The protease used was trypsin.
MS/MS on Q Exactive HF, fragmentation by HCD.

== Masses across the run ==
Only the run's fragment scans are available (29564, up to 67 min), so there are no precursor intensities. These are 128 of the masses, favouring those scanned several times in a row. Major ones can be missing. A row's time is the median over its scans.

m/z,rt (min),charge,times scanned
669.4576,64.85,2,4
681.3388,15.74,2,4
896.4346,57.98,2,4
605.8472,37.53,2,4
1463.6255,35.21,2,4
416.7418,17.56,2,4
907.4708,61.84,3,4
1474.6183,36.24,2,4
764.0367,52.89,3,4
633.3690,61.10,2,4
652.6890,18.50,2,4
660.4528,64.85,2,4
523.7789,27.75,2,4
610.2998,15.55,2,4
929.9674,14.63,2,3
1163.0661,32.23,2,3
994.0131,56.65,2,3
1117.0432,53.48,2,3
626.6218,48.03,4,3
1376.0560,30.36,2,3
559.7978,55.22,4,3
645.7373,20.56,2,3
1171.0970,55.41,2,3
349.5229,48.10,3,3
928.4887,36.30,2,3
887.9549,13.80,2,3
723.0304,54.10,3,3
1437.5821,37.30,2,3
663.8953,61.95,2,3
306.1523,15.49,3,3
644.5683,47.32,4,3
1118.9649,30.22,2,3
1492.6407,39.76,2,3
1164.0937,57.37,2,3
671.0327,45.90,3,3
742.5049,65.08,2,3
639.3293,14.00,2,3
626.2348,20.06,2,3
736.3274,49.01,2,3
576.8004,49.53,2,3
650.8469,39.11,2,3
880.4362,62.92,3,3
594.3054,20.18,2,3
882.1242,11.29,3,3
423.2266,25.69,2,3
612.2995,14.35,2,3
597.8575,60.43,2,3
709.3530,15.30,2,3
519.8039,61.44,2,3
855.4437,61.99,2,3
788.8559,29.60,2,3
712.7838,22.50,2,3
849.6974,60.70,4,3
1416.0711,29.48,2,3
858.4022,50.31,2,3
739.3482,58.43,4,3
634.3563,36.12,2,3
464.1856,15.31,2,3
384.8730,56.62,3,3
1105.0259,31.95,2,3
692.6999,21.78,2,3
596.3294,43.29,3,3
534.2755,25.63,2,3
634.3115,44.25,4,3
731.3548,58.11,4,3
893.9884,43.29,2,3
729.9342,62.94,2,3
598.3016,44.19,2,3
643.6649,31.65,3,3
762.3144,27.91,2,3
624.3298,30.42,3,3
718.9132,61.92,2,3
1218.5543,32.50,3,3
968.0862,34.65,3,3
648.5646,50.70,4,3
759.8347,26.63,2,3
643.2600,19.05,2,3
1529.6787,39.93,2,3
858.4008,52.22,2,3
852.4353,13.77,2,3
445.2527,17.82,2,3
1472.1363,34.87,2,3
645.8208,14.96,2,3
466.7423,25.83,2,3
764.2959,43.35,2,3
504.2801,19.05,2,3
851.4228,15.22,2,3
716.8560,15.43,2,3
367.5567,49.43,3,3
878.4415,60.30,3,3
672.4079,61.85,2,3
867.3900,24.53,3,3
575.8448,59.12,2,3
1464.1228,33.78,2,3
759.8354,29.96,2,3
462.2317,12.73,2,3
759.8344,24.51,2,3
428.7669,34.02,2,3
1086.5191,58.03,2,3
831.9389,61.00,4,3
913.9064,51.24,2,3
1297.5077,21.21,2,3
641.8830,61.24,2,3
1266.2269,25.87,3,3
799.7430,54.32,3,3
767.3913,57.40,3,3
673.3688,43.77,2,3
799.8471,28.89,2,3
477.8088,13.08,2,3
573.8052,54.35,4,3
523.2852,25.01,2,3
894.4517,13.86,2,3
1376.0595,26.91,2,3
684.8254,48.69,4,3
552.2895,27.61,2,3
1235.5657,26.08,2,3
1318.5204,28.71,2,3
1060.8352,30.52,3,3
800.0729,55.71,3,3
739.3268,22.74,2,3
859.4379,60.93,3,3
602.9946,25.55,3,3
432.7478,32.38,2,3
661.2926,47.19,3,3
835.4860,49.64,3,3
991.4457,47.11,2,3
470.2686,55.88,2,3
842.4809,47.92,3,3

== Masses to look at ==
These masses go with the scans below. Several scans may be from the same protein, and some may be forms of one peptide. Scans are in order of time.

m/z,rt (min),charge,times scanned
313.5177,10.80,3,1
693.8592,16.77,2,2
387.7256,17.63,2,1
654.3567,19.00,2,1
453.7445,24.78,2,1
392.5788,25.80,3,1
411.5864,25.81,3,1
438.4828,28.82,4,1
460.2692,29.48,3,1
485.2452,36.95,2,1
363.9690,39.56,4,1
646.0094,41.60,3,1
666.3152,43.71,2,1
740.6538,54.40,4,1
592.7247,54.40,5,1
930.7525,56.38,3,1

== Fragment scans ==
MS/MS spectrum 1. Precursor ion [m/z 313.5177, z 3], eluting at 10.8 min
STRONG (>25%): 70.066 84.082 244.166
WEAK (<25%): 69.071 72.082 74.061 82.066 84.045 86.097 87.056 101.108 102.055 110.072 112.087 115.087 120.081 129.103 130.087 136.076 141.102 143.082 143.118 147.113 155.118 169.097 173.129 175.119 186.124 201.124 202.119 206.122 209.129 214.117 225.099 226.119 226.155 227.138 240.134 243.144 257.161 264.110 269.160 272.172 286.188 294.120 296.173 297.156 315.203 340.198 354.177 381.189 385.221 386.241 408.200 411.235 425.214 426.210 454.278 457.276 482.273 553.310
Rank 1: KNAPAAAPAK
Reliability: likely
Alternatives: KNAPAAAAPK [long shot]
Annotated peaks, assuming the first:
* 70.066 = immonium P
* 74.061 = y1²⁺
* 84.082 = immonium K-NH3
* 87.056 = immonium N
* 101.108 = a1
* 129.103 = y1-H2O
* 130.087 = y1-NH3
* 147.113 = y1
* 201.124 = y2-NH3
* 206.122 = b4²⁺
* 209.129 = y7³⁺
* 226.119 = b2-NH3
* 240.134 = internal APA
* 243.144 = b2
* 286.188 = a3
* 296.173 = b3-H2O
* 297.156 = b3-NH3
* 315.203 = y3
* 354.177 = internal NAPA
* 386.241 = y4
* 411.235 = b4
* 454.278 = a5
* 457.276 = y5
* 482.273 = b5
* 553.310 = b6

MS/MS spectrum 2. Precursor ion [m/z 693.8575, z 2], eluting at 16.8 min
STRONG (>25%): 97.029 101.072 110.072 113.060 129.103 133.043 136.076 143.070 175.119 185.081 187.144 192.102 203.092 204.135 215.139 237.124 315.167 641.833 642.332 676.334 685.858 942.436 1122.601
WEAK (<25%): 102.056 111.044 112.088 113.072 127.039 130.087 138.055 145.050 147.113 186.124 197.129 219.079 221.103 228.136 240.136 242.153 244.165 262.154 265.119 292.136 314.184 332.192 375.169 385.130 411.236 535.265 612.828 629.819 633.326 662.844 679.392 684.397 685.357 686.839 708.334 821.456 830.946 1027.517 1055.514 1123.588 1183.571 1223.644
Rank 1: YTGTERPHLQGK
Reliability: near certain
Annotated peaks:
* 101.072 = immonium Q
* 102.056 = immonium E
* 110.072 = immonium H
* 112.088 = immonium R-NH3
* 129.103 = y1-H2O
* 130.087 = y1-NH3
* 136.076 = immonium Y
* 147.113 = y1
* 186.124 = y2-H2O
* 204.135 = y2
* 237.124 = a2
* 265.119 = b2
* 314.184 = y3-H2O
* 315.167 = y3-NH3
* 332.192 = y3
* 679.392 = y6
* 685.357 = precursor-NH3²⁺
* 708.334 = b6
* 942.436 = b8
* 1055.514 = b9
* 1122.601 = y10
* 1183.571 = b10
* 1223.644 = y11

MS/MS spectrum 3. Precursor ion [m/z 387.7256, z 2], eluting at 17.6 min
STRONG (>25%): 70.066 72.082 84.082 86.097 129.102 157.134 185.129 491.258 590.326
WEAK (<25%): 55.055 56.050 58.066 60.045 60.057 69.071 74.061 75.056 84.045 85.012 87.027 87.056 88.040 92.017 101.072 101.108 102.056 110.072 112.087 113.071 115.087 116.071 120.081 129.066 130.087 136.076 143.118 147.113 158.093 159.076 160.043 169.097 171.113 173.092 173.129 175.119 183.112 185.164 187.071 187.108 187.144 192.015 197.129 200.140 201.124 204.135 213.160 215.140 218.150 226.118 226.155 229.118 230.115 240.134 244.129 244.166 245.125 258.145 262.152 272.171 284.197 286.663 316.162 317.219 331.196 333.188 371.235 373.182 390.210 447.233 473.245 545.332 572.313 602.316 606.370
Rank 1: ALVTGASR
Reliability: near certain
Annotated peaks:
* 60.045 = immonium S
* 72.082 = immonium V
* 74.061 = immonium T
* 86.097 = immonium L/I
* 101.072 = internal GA-CO
* 112.087 = immonium R-NH3
* 129.066 = internal GA
* 157.134 = a2
* 158.093 = y1-NH3
* 159.076 = internal TG
* 173.129 = internal VT-CO
* 175.119 = y1
* 183.112 = internal VT-H2O
* 185.129 = b2
* 185.164 = internal LV-CO
* 201.124 = internal VT
* 213.160 = internal LV
* 230.115 = internal TGA
* 240.134 = internal VTG-H2O
* 245.125 = y2-NH3
* 258.145 = internal VTG
* 262.152 = y2
* 284.197 = b3
* 286.663 = y6-H2O²⁺
* 316.162 = y3-NH3
* 333.188 = y3
* 373.182 = y4-NH3
* 390.210 = y4
* 473.245 = y5-H2O
* 491.258 = y5
* 572.313 = y6-H2O
* 590.326 = y6

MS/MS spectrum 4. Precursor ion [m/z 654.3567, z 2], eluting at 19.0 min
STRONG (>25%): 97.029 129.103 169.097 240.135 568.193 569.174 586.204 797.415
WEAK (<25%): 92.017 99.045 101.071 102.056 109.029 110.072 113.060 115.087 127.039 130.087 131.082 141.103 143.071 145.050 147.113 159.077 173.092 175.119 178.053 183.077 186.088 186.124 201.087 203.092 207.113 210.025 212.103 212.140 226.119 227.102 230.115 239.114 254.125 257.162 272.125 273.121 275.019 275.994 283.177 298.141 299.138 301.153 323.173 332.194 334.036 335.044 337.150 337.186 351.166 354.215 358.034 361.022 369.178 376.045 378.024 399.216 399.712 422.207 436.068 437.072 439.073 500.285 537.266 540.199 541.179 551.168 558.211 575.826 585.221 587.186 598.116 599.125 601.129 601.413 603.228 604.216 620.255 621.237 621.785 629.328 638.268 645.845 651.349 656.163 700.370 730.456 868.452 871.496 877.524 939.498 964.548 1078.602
Rank 1: SAANSFEIRGKK
Reliability: very likely
Annotated peaks:
* 102.056 = immonium E
* 129.103 = y1-H2O
* 130.087 = y1-NH3
* 131.082 = a2
* 147.113 = y1
* 159.077 = b2
* 212.103 = b3-H2O
* 230.115 = b3
* 601.413 = y5
* 645.845 = precursor-NH3²⁺
* 730.456 = y6
* 877.524 = y7
* 964.548 = y8
* 1078.602 = y9

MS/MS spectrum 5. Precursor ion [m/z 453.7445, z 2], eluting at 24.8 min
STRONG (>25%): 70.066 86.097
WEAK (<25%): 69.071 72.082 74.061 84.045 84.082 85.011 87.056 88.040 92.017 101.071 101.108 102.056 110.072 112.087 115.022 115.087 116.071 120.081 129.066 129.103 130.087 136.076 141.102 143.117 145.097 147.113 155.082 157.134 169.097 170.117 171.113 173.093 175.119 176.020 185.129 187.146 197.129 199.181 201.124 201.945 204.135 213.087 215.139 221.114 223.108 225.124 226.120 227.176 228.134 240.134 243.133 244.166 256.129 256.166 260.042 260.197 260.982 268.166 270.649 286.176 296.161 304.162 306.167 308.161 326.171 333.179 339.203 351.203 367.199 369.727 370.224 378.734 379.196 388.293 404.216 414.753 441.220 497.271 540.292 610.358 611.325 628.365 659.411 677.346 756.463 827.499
Rank 1: [Gln->pyro-Glu]-QALAVHER
Reliability: near certain
Annotated peaks:
* 72.082 = immonium V
* 84.045 = a1
* 86.097 = immonium L/I
* 101.071 = immonium Q
* 102.056 = immonium E
* 110.072 = immonium H
* 112.087 = immonium R-NH3
* 143.117 = internal AV-CO
* 155.082 = a2
* 157.134 = internal AL-CO
* 171.113 = internal AV
* 175.119 = y1
* 185.129 = internal AL
* 256.166 = internal ALA
* 268.166 = a3
* 270.649 = y4²⁺
* 296.161 = b3
* 304.162 = y2
* 306.167 = y5²⁺
* 339.203 = a4
* 367.199 = b4
* 441.220 = y3
* 540.292 = y4
* 611.325 = y5

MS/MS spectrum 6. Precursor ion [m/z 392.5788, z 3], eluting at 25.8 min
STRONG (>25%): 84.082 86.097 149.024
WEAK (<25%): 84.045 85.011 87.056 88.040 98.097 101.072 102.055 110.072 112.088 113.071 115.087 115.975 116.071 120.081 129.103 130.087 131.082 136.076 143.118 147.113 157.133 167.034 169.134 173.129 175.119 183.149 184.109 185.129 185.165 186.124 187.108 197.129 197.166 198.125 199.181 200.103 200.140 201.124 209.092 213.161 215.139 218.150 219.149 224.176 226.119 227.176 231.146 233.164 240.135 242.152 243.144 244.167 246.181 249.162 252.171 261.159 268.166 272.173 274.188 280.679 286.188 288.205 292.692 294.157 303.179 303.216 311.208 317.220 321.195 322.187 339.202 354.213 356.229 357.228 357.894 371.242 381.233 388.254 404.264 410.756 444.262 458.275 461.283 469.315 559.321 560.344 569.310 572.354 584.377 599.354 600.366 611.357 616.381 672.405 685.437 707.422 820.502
Rank 1: NKILFVGTKR
Reliability: near certain
Annotated peaks:
* 84.082 = immonium K-NH3
* 86.097 = immonium L/I
* 87.056 = a1
* 112.088 = immonium R-NH3
* 113.071 = b2-H2O²⁺
* 120.081 = immonium F
* 175.119 = y1
* 226.119 = b2-NH3
* 231.146 = y4²⁺
* 243.144 = b2
* 280.679 = y5²⁺
* 286.188 = y2-NH3
* 303.216 = y2
* 339.202 = b3-NH3
* 354.213 = y6²⁺
* 356.229 = b3
* 404.264 = y3
* 410.756 = y7²⁺
* 444.262 = y4-NH3
* 461.283 = y4
* 469.315 = b4
* 560.344 = y5
* 599.354 = b5-NH3
* 616.381 = b5
* 707.422 = y6
* 820.502 = y7

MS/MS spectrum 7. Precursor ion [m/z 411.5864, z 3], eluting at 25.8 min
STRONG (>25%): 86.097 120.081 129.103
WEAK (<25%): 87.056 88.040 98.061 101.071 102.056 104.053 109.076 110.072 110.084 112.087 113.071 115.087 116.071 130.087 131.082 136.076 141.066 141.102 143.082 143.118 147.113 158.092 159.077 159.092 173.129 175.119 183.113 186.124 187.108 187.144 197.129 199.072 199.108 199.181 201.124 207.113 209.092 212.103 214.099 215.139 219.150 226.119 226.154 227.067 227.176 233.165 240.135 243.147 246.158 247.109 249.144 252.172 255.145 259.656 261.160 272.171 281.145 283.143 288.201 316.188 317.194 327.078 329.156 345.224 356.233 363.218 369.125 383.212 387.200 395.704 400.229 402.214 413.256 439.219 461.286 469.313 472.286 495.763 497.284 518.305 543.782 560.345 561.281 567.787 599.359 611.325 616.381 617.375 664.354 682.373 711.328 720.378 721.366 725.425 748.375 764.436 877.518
Against scan 6, this peptide measures about 57.02 Da heavier. Shared peaks include that scan's b2, b3, b4, b5 and y1. Shifted by that mass, divided by the ion's charge: that scan's y3 to 461.286, y4 to 518.305, y4²⁺ to 259.656, y5 to 617.375, y6 to 764.436.
Rank 1: NKILFVGTK[Carbamidomethyl]R
Reliability: likely
Annotated peaks:
* 86.097 = immonium L/I
* 87.056 = a1
* 112.087 = immonium R-NH3
* 113.071 = b2-H2O²⁺
* 120.081 = immonium F
* 131.082 = internal GT-CO
* 141.066 = internal GT-H2O
* 158.092 = y1-NH3
* 159.077 = internal GT
* 175.119 = y1
* 199.181 = internal IL-CO
* 226.119 = b2-NH3
* 226.154 = b4-H2O²⁺
* 227.176 = internal IL
* 233.165 = internal LF-CO
* 243.147 = b2
* 259.656 = y4²⁺
* 261.160 = internal LF
* 356.233 = b3
* 461.286 = y3
* 469.313 = b4
* 518.305 = y4
* 599.359 = b5-NH3
* 616.381 = b5
* 617.375 = y5
* 764.436 = y6
* 877.518 = y7

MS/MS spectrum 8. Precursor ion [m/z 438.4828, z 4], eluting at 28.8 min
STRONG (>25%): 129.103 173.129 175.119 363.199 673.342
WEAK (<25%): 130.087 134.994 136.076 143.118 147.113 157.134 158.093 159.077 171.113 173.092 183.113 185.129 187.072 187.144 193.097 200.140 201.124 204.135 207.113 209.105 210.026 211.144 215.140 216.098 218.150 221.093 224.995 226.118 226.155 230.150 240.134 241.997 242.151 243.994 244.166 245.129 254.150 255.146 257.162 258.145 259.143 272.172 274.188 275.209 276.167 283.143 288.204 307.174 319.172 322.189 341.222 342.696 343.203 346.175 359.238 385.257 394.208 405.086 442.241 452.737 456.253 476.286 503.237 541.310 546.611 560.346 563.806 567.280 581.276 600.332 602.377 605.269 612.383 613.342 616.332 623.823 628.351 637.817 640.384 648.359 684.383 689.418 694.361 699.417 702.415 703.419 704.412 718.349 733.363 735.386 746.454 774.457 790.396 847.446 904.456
Rank 1: IARDFDKGYAHISTR selected as M+1
Reliability: near certain
Annotated peaks:
* 136.076 = immonium Y
* 157.134 = a2
* 158.093 = y1-NH3
* 175.119 = y1
* 185.129 = b2
* 259.143 = y2-NH3
* 276.167 = y2
* 307.174 = y5²⁺
* 322.189 = internal AHI
* 342.696 = y6²⁺
* 346.175 = y3-NH3
* 363.199 = y3
* 452.737 = y8²⁺
* 456.253 = b4
* 476.286 = y4
* 613.342 = y5
* 637.817 = b11²⁺
* 684.383 = y6
* 694.361 = b12²⁺
* 718.349 = b6
* 847.446 = y7
* 904.456 = y8

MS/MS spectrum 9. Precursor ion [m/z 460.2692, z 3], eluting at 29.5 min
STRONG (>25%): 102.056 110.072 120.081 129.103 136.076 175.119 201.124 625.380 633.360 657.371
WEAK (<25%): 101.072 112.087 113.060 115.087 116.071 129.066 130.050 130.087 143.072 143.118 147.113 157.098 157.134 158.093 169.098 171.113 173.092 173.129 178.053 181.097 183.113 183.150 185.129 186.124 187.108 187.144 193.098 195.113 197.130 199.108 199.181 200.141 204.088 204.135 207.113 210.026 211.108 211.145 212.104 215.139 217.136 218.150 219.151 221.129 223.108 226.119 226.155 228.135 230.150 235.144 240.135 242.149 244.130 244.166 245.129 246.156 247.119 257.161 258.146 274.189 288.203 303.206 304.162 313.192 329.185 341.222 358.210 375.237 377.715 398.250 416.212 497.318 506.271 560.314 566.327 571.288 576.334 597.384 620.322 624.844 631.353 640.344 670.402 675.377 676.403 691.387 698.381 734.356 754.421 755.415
Rank 1: LNLRQPPNATVR
Reliability: near certain
Annotated peaks:
* 101.072 = immonium Q
* 112.087 = immonium R-NH3
* 158.093 = y1-NH3
* 175.119 = y1
* 200.141 = a2
* 211.108 = b2-NH3
* 228.135 = b2
* 257.161 = y2-NH3
* 274.189 = y2
* 313.192 = b5²⁺
* 329.185 = y6²⁺
* 341.222 = b3
* 358.210 = y3-NH3
* 375.237 = y3
* 377.715 = y7²⁺
* 398.250 = internal LRQ
* 497.318 = b4
* 560.314 = y5
* 576.334 = y10²⁺
* 597.384 = a5
* 624.844 = y11-NH3²⁺
* 625.380 = b5
* 633.360 = y11²⁺
* 640.344 = y6-NH3
* 657.371 = y6
* 754.421 = y7

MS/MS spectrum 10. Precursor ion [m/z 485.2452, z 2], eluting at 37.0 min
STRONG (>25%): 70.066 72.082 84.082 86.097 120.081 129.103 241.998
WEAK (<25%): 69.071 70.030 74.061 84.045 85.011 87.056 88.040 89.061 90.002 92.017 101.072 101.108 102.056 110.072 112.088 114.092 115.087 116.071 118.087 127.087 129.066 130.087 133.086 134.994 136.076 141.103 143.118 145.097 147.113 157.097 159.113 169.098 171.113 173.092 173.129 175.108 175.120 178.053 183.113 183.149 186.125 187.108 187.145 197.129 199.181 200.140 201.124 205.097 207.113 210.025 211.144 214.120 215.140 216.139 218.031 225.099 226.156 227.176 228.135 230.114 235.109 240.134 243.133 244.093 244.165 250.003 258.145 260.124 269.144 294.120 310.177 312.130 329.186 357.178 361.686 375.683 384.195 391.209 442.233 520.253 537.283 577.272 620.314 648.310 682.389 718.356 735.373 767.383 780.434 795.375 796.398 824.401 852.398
Rank 1: AYREQFGV
Reliability: near certain
Annotated peaks:
* 72.082 = immonium V
* 84.045 = immonium E-H2O
* 101.072 = immonium Q
* 102.056 = immonium E
* 112.088 = immonium R-NH3
* 118.087 = y1
* 120.081 = immonium F
* 136.076 = immonium Y
* 157.097 = y2-H2O
* 175.108 = y2
* 207.113 = a2
* 235.109 = b2
* 391.209 = b3
* 520.253 = b4
* 577.272 = internal YREQ
* 620.314 = a5
* 648.310 = b5
* 718.356 = y6-NH3
* 735.373 = y6
* 767.383 = a6
* 795.375 = b6
* 824.401 = a7
* 852.398 = b7

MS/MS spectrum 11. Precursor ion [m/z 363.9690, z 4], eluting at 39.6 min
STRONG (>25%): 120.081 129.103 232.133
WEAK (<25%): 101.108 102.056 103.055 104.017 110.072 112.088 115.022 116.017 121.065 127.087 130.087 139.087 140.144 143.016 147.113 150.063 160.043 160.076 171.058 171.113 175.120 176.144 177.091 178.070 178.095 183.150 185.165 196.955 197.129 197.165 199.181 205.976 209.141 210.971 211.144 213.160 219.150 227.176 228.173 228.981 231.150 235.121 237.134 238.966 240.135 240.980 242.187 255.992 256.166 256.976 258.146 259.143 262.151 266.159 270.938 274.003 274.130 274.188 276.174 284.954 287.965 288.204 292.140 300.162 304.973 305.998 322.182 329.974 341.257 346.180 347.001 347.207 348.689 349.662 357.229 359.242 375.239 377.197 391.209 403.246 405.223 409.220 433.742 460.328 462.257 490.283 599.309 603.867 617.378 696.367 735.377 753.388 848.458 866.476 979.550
Rank 1: VFKVLLGPHVSEK
Reliability: near certain
Annotated peaks:
* 101.108 = immonium K
* 102.056 = immonium E
* 110.072 = immonium H
* 120.081 = immonium F
* 129.103 = y1-H2O
* 130.087 = y1-NH3
* 147.113 = y1
* 219.150 = a2
* 258.146 = y2-H2O
* 292.140 = internal GPH
* 300.162 = y5²⁺
* 341.257 = internal KVL
* 348.689 = y6²⁺
* 357.229 = b3-H2O
* 375.239 = b3
* 377.197 = y7²⁺
* 391.209 = internal GPHV
* 405.223 = internal LGPH
* 433.742 = y8²⁺
* 462.257 = y4
* 490.283 = y9²⁺
* 599.309 = y5
* 603.867 = y11²⁺
* 696.367 = y6
* 735.377 = y7-H2O
* 753.388 = y7
* 848.458 = y8-H2O
* 866.476 = y8
* 979.550 = y9

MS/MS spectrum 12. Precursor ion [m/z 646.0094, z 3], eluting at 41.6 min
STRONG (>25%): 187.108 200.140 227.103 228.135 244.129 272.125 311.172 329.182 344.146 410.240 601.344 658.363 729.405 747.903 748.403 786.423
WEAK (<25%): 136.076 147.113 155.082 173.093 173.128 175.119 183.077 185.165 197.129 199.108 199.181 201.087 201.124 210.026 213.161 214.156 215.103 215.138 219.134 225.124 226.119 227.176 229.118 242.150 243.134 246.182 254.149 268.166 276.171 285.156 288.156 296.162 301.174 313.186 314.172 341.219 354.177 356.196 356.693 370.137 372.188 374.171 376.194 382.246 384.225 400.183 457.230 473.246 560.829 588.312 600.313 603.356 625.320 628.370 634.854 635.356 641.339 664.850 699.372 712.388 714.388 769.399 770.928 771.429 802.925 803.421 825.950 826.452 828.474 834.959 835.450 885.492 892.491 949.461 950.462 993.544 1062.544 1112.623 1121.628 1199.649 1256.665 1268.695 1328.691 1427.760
Rank 1: EALQPEFKTYQQQVVK
Reliability: very likely
Annotated peaks:
* 136.076 = immonium Y
* 147.113 = y1
* 173.093 = a2
* 173.128 = y3²⁺
* 183.077 = b2-H2O
* 201.087 = b2
* 246.182 = y2
* 296.162 = b3-H2O
* 314.172 = b3
* 634.854 = y10²⁺
* 635.356 = y10²⁺+i
* 699.372 = y11²⁺
* 747.903 = y12²⁺
* 748.403 = y12²⁺+i
* 802.925 = y13-H2O²⁺
* 803.421 = y13-NH3²⁺
* 892.491 = y7
* 993.544 = y8
* 1121.628 = y9
* 1268.695 = y10

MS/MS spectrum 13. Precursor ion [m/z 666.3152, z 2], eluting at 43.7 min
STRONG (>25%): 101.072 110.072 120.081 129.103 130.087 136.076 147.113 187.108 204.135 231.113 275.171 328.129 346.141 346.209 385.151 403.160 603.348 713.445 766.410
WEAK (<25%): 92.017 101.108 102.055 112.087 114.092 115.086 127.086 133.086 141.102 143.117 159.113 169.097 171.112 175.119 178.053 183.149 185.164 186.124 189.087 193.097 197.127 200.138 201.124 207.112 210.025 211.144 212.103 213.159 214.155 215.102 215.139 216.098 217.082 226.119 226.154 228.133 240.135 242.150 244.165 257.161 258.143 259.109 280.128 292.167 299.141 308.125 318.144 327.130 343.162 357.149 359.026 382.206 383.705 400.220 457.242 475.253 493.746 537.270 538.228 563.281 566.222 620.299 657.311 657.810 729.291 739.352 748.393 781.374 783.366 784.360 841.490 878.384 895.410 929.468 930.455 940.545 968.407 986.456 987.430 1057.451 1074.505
Rank 1: [Gln->pyro-Glu]-QFSGYYKEAAGK
Reliability: near certain
Annotated peaks:
* 101.072 = immonium Q
* 101.108 = immonium K
* 102.055 = immonium E
* 120.081 = immonium F
* 129.103 = y1-H2O
* 130.087 = y1-NH3
* 136.076 = immonium Y
* 147.113 = y1
* 186.124 = y2-H2O
* 187.108 = y2-NH3
* 204.135 = y2
* 231.113 = a2
* 257.161 = y3-H2O
* 258.143 = y3-NH3
* 259.109 = b2
* 275.171 = y3
* 292.167 = internal YK
* 308.125 = internal SGY
* 318.144 = a3
* 328.129 = b3-H2O
* 346.141 = b3
* 346.209 = y4
* 383.705 = y7²⁺
* 385.151 = b4-H2O
* 400.220 = internal KEAA
* 403.160 = b4
* 457.242 = y5-H2O
* 475.253 = y5
* 493.746 = y9²⁺
* 537.270 = y10²⁺
* 538.228 = a5
* 566.222 = b5
* 603.348 = y6
* 657.311 = precursor-H2O²⁺
* 657.810 = precursor-NH3²⁺
* 729.291 = b6
* 748.393 = y7-H2O
* 766.410 = y7
* 929.468 = y8
* 968.407 = b8-H2O
* 1057.451 = b9

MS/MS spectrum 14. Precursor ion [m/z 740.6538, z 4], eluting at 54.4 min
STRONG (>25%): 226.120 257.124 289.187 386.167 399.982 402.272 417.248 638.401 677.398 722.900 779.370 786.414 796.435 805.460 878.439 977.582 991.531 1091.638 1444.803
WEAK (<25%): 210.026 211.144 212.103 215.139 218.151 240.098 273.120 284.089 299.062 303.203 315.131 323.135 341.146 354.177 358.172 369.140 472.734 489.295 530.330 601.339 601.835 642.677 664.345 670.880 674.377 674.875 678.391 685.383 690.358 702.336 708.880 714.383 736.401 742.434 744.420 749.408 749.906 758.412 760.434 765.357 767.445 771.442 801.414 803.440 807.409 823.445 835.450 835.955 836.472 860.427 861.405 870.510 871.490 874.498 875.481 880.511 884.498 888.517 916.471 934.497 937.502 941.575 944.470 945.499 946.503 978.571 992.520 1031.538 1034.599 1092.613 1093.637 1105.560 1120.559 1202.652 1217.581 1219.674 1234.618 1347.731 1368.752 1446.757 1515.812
Rank 1: ANAEIEKKLNSAVFPGAQGGPLEHVIAAK
Reliability: near certain
Annotated peaks:
* 212.103 = internal GGP
* 218.151 = y2
* 226.120 = internal PGA
* 240.098 = b3-NH3
* 257.124 = b3
* 273.120 = internal NSA
* 289.187 = y3
* 315.131 = internal NAE
* 354.177 = internal PGAQ
* 358.172 = a4
* 369.140 = b4-NH3
* 386.167 = b4
* 402.272 = y4
* 489.295 = y9²⁺
* 601.339 = y12-H2O²⁺
* 601.835 = y12-NH3²⁺
* 638.401 = y6
* 642.677 = b19³⁺
* 674.377 = y14²⁺
* 674.875 = y14²⁺+i
* 714.383 = y15-NH3²⁺
* 722.900 = y15²⁺
* 736.401 = precursor-NH3⁴⁺
* 749.408 = b14-H2O²⁺
* 749.906 = b14-NH3²⁺
* 758.412 = b14²⁺
* 767.445 = y7
* 796.435 = y16²⁺
* 835.450 = b16²⁺
* 835.955 = b16²⁺+i
* 884.498 = b8
* 977.582 = y9
* 1031.538 = b21-H2O²⁺
* 1034.599 = y10
* 1091.638 = y11
* 1202.652 = y12-NH3
* 1219.674 = y12
* 1347.731 = y14
* 1368.752 = b13
* 1444.803 = y15
* 1515.812 = b14

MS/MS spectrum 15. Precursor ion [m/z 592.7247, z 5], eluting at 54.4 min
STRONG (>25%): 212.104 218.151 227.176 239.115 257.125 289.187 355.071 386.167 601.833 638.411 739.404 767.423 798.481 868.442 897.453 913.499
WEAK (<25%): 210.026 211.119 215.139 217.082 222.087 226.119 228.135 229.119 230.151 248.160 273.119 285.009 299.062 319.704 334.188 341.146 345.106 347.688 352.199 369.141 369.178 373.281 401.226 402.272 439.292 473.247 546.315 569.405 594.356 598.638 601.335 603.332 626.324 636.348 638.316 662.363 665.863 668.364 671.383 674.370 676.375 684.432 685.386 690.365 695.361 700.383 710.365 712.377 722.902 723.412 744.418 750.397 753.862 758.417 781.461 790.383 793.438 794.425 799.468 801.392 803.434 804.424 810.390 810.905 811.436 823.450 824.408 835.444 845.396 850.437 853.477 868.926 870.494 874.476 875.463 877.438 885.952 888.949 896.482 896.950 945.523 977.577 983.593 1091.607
The same neutral mass as scan 14, in a different charge state and at about the same time. Shared peaks include scan 14's b14²⁺, b16²⁺, y2, y3, y4, y9, y14²⁺ and y15²⁺.
Rank 1: ANAEIEKKLNSAVFPGAQGGPLEHVIAAK
Reliability: very likely
Annotated peaks:
* 212.104 = internal GGP
* 218.151 = y2
* 226.119 = internal PGA
* 239.115 = b3-H2O
* 257.125 = b3
* 273.119 = internal NSA
* 289.187 = y3
* 319.704 = y6²⁺
* 369.141 = b4-NH3
* 386.167 = b4
* 402.272 = y4
* 546.315 = y11²⁺
* 601.335 = y12-H2O²⁺
* 601.833 = y12-NH3²⁺
* 665.863 = y14-NH3²⁺
* 674.370 = y14²⁺
* 676.375 = b13-NH3²⁺
* 722.902 = y15²⁺
* 758.417 = b14²⁺
* 835.444 = b16²⁺
* 977.577 = y9
* 1091.607 = y11

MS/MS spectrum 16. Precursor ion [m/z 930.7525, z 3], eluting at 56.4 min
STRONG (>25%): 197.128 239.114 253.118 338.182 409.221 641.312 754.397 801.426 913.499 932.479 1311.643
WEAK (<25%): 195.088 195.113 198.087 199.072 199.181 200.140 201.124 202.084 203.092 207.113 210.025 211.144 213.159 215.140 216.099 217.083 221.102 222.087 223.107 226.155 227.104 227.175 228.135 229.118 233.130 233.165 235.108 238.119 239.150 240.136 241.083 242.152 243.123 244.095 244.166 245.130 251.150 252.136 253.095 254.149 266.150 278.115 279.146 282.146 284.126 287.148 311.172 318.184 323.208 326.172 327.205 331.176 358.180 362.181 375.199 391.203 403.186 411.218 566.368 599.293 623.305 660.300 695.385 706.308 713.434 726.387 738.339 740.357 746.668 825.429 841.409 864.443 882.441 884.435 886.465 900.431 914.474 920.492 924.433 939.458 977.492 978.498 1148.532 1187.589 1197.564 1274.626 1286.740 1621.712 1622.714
Rank 1: THVATMLSGANNLM[Oxidation]DM[Oxidation]KEEDFGLAY
Reliability: very likely
Annotated peaks:
* 198.087 = internal SGA-H2O
* 216.099 = internal SGA
* 221.102 = b2-H2O
* 235.108 = y2-H2O
* 239.114 = b2
* 242.152 = internal GLA
* 253.118 = y2
* 318.184 = internal FGL
* 338.182 = b3
* 391.203 = b4-H2O
* 409.221 = b4
* 599.293 = b12²⁺
* 623.305 = b6-H2O
* 641.312 = b6
* 754.397 = b7
* 841.409 = b8
* 924.433 = b17²⁺
* 1197.564 = b12

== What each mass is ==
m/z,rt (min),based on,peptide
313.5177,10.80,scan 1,KNAPAAAPAK (uncertain)
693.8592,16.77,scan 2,YTGTERPHLQGK
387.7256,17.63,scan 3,ALVTGASR
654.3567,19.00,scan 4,SAANSFEIRGKK
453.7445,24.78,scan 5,[Gln->pyro-Glu]-QALAVHER
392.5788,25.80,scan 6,NKILFVGTKR
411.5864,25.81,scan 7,NKILFVGTK[Carbamidomethyl]R (uncertain)
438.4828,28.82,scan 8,IARDFDKGYAHISTR selected as M+1
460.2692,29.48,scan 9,LNLRQPPNATVR
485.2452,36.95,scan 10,AYREQFGV
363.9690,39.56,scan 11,VFKVLLGPHVSEK
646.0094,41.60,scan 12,EALQPEFKTYQQQVVK
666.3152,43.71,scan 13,[Gln->pyro-Glu]-QFSGYYKEAAGK
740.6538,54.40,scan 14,ANAEIEKKLNSAVFPGAQGGPLEHVIAAK
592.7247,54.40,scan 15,ANAEIEKKLNSAVFPGAQGGPLEHVIAAK
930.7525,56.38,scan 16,THVATMLSGANNLM[Oxidation]DM[Oxidation]KEEDFGLAY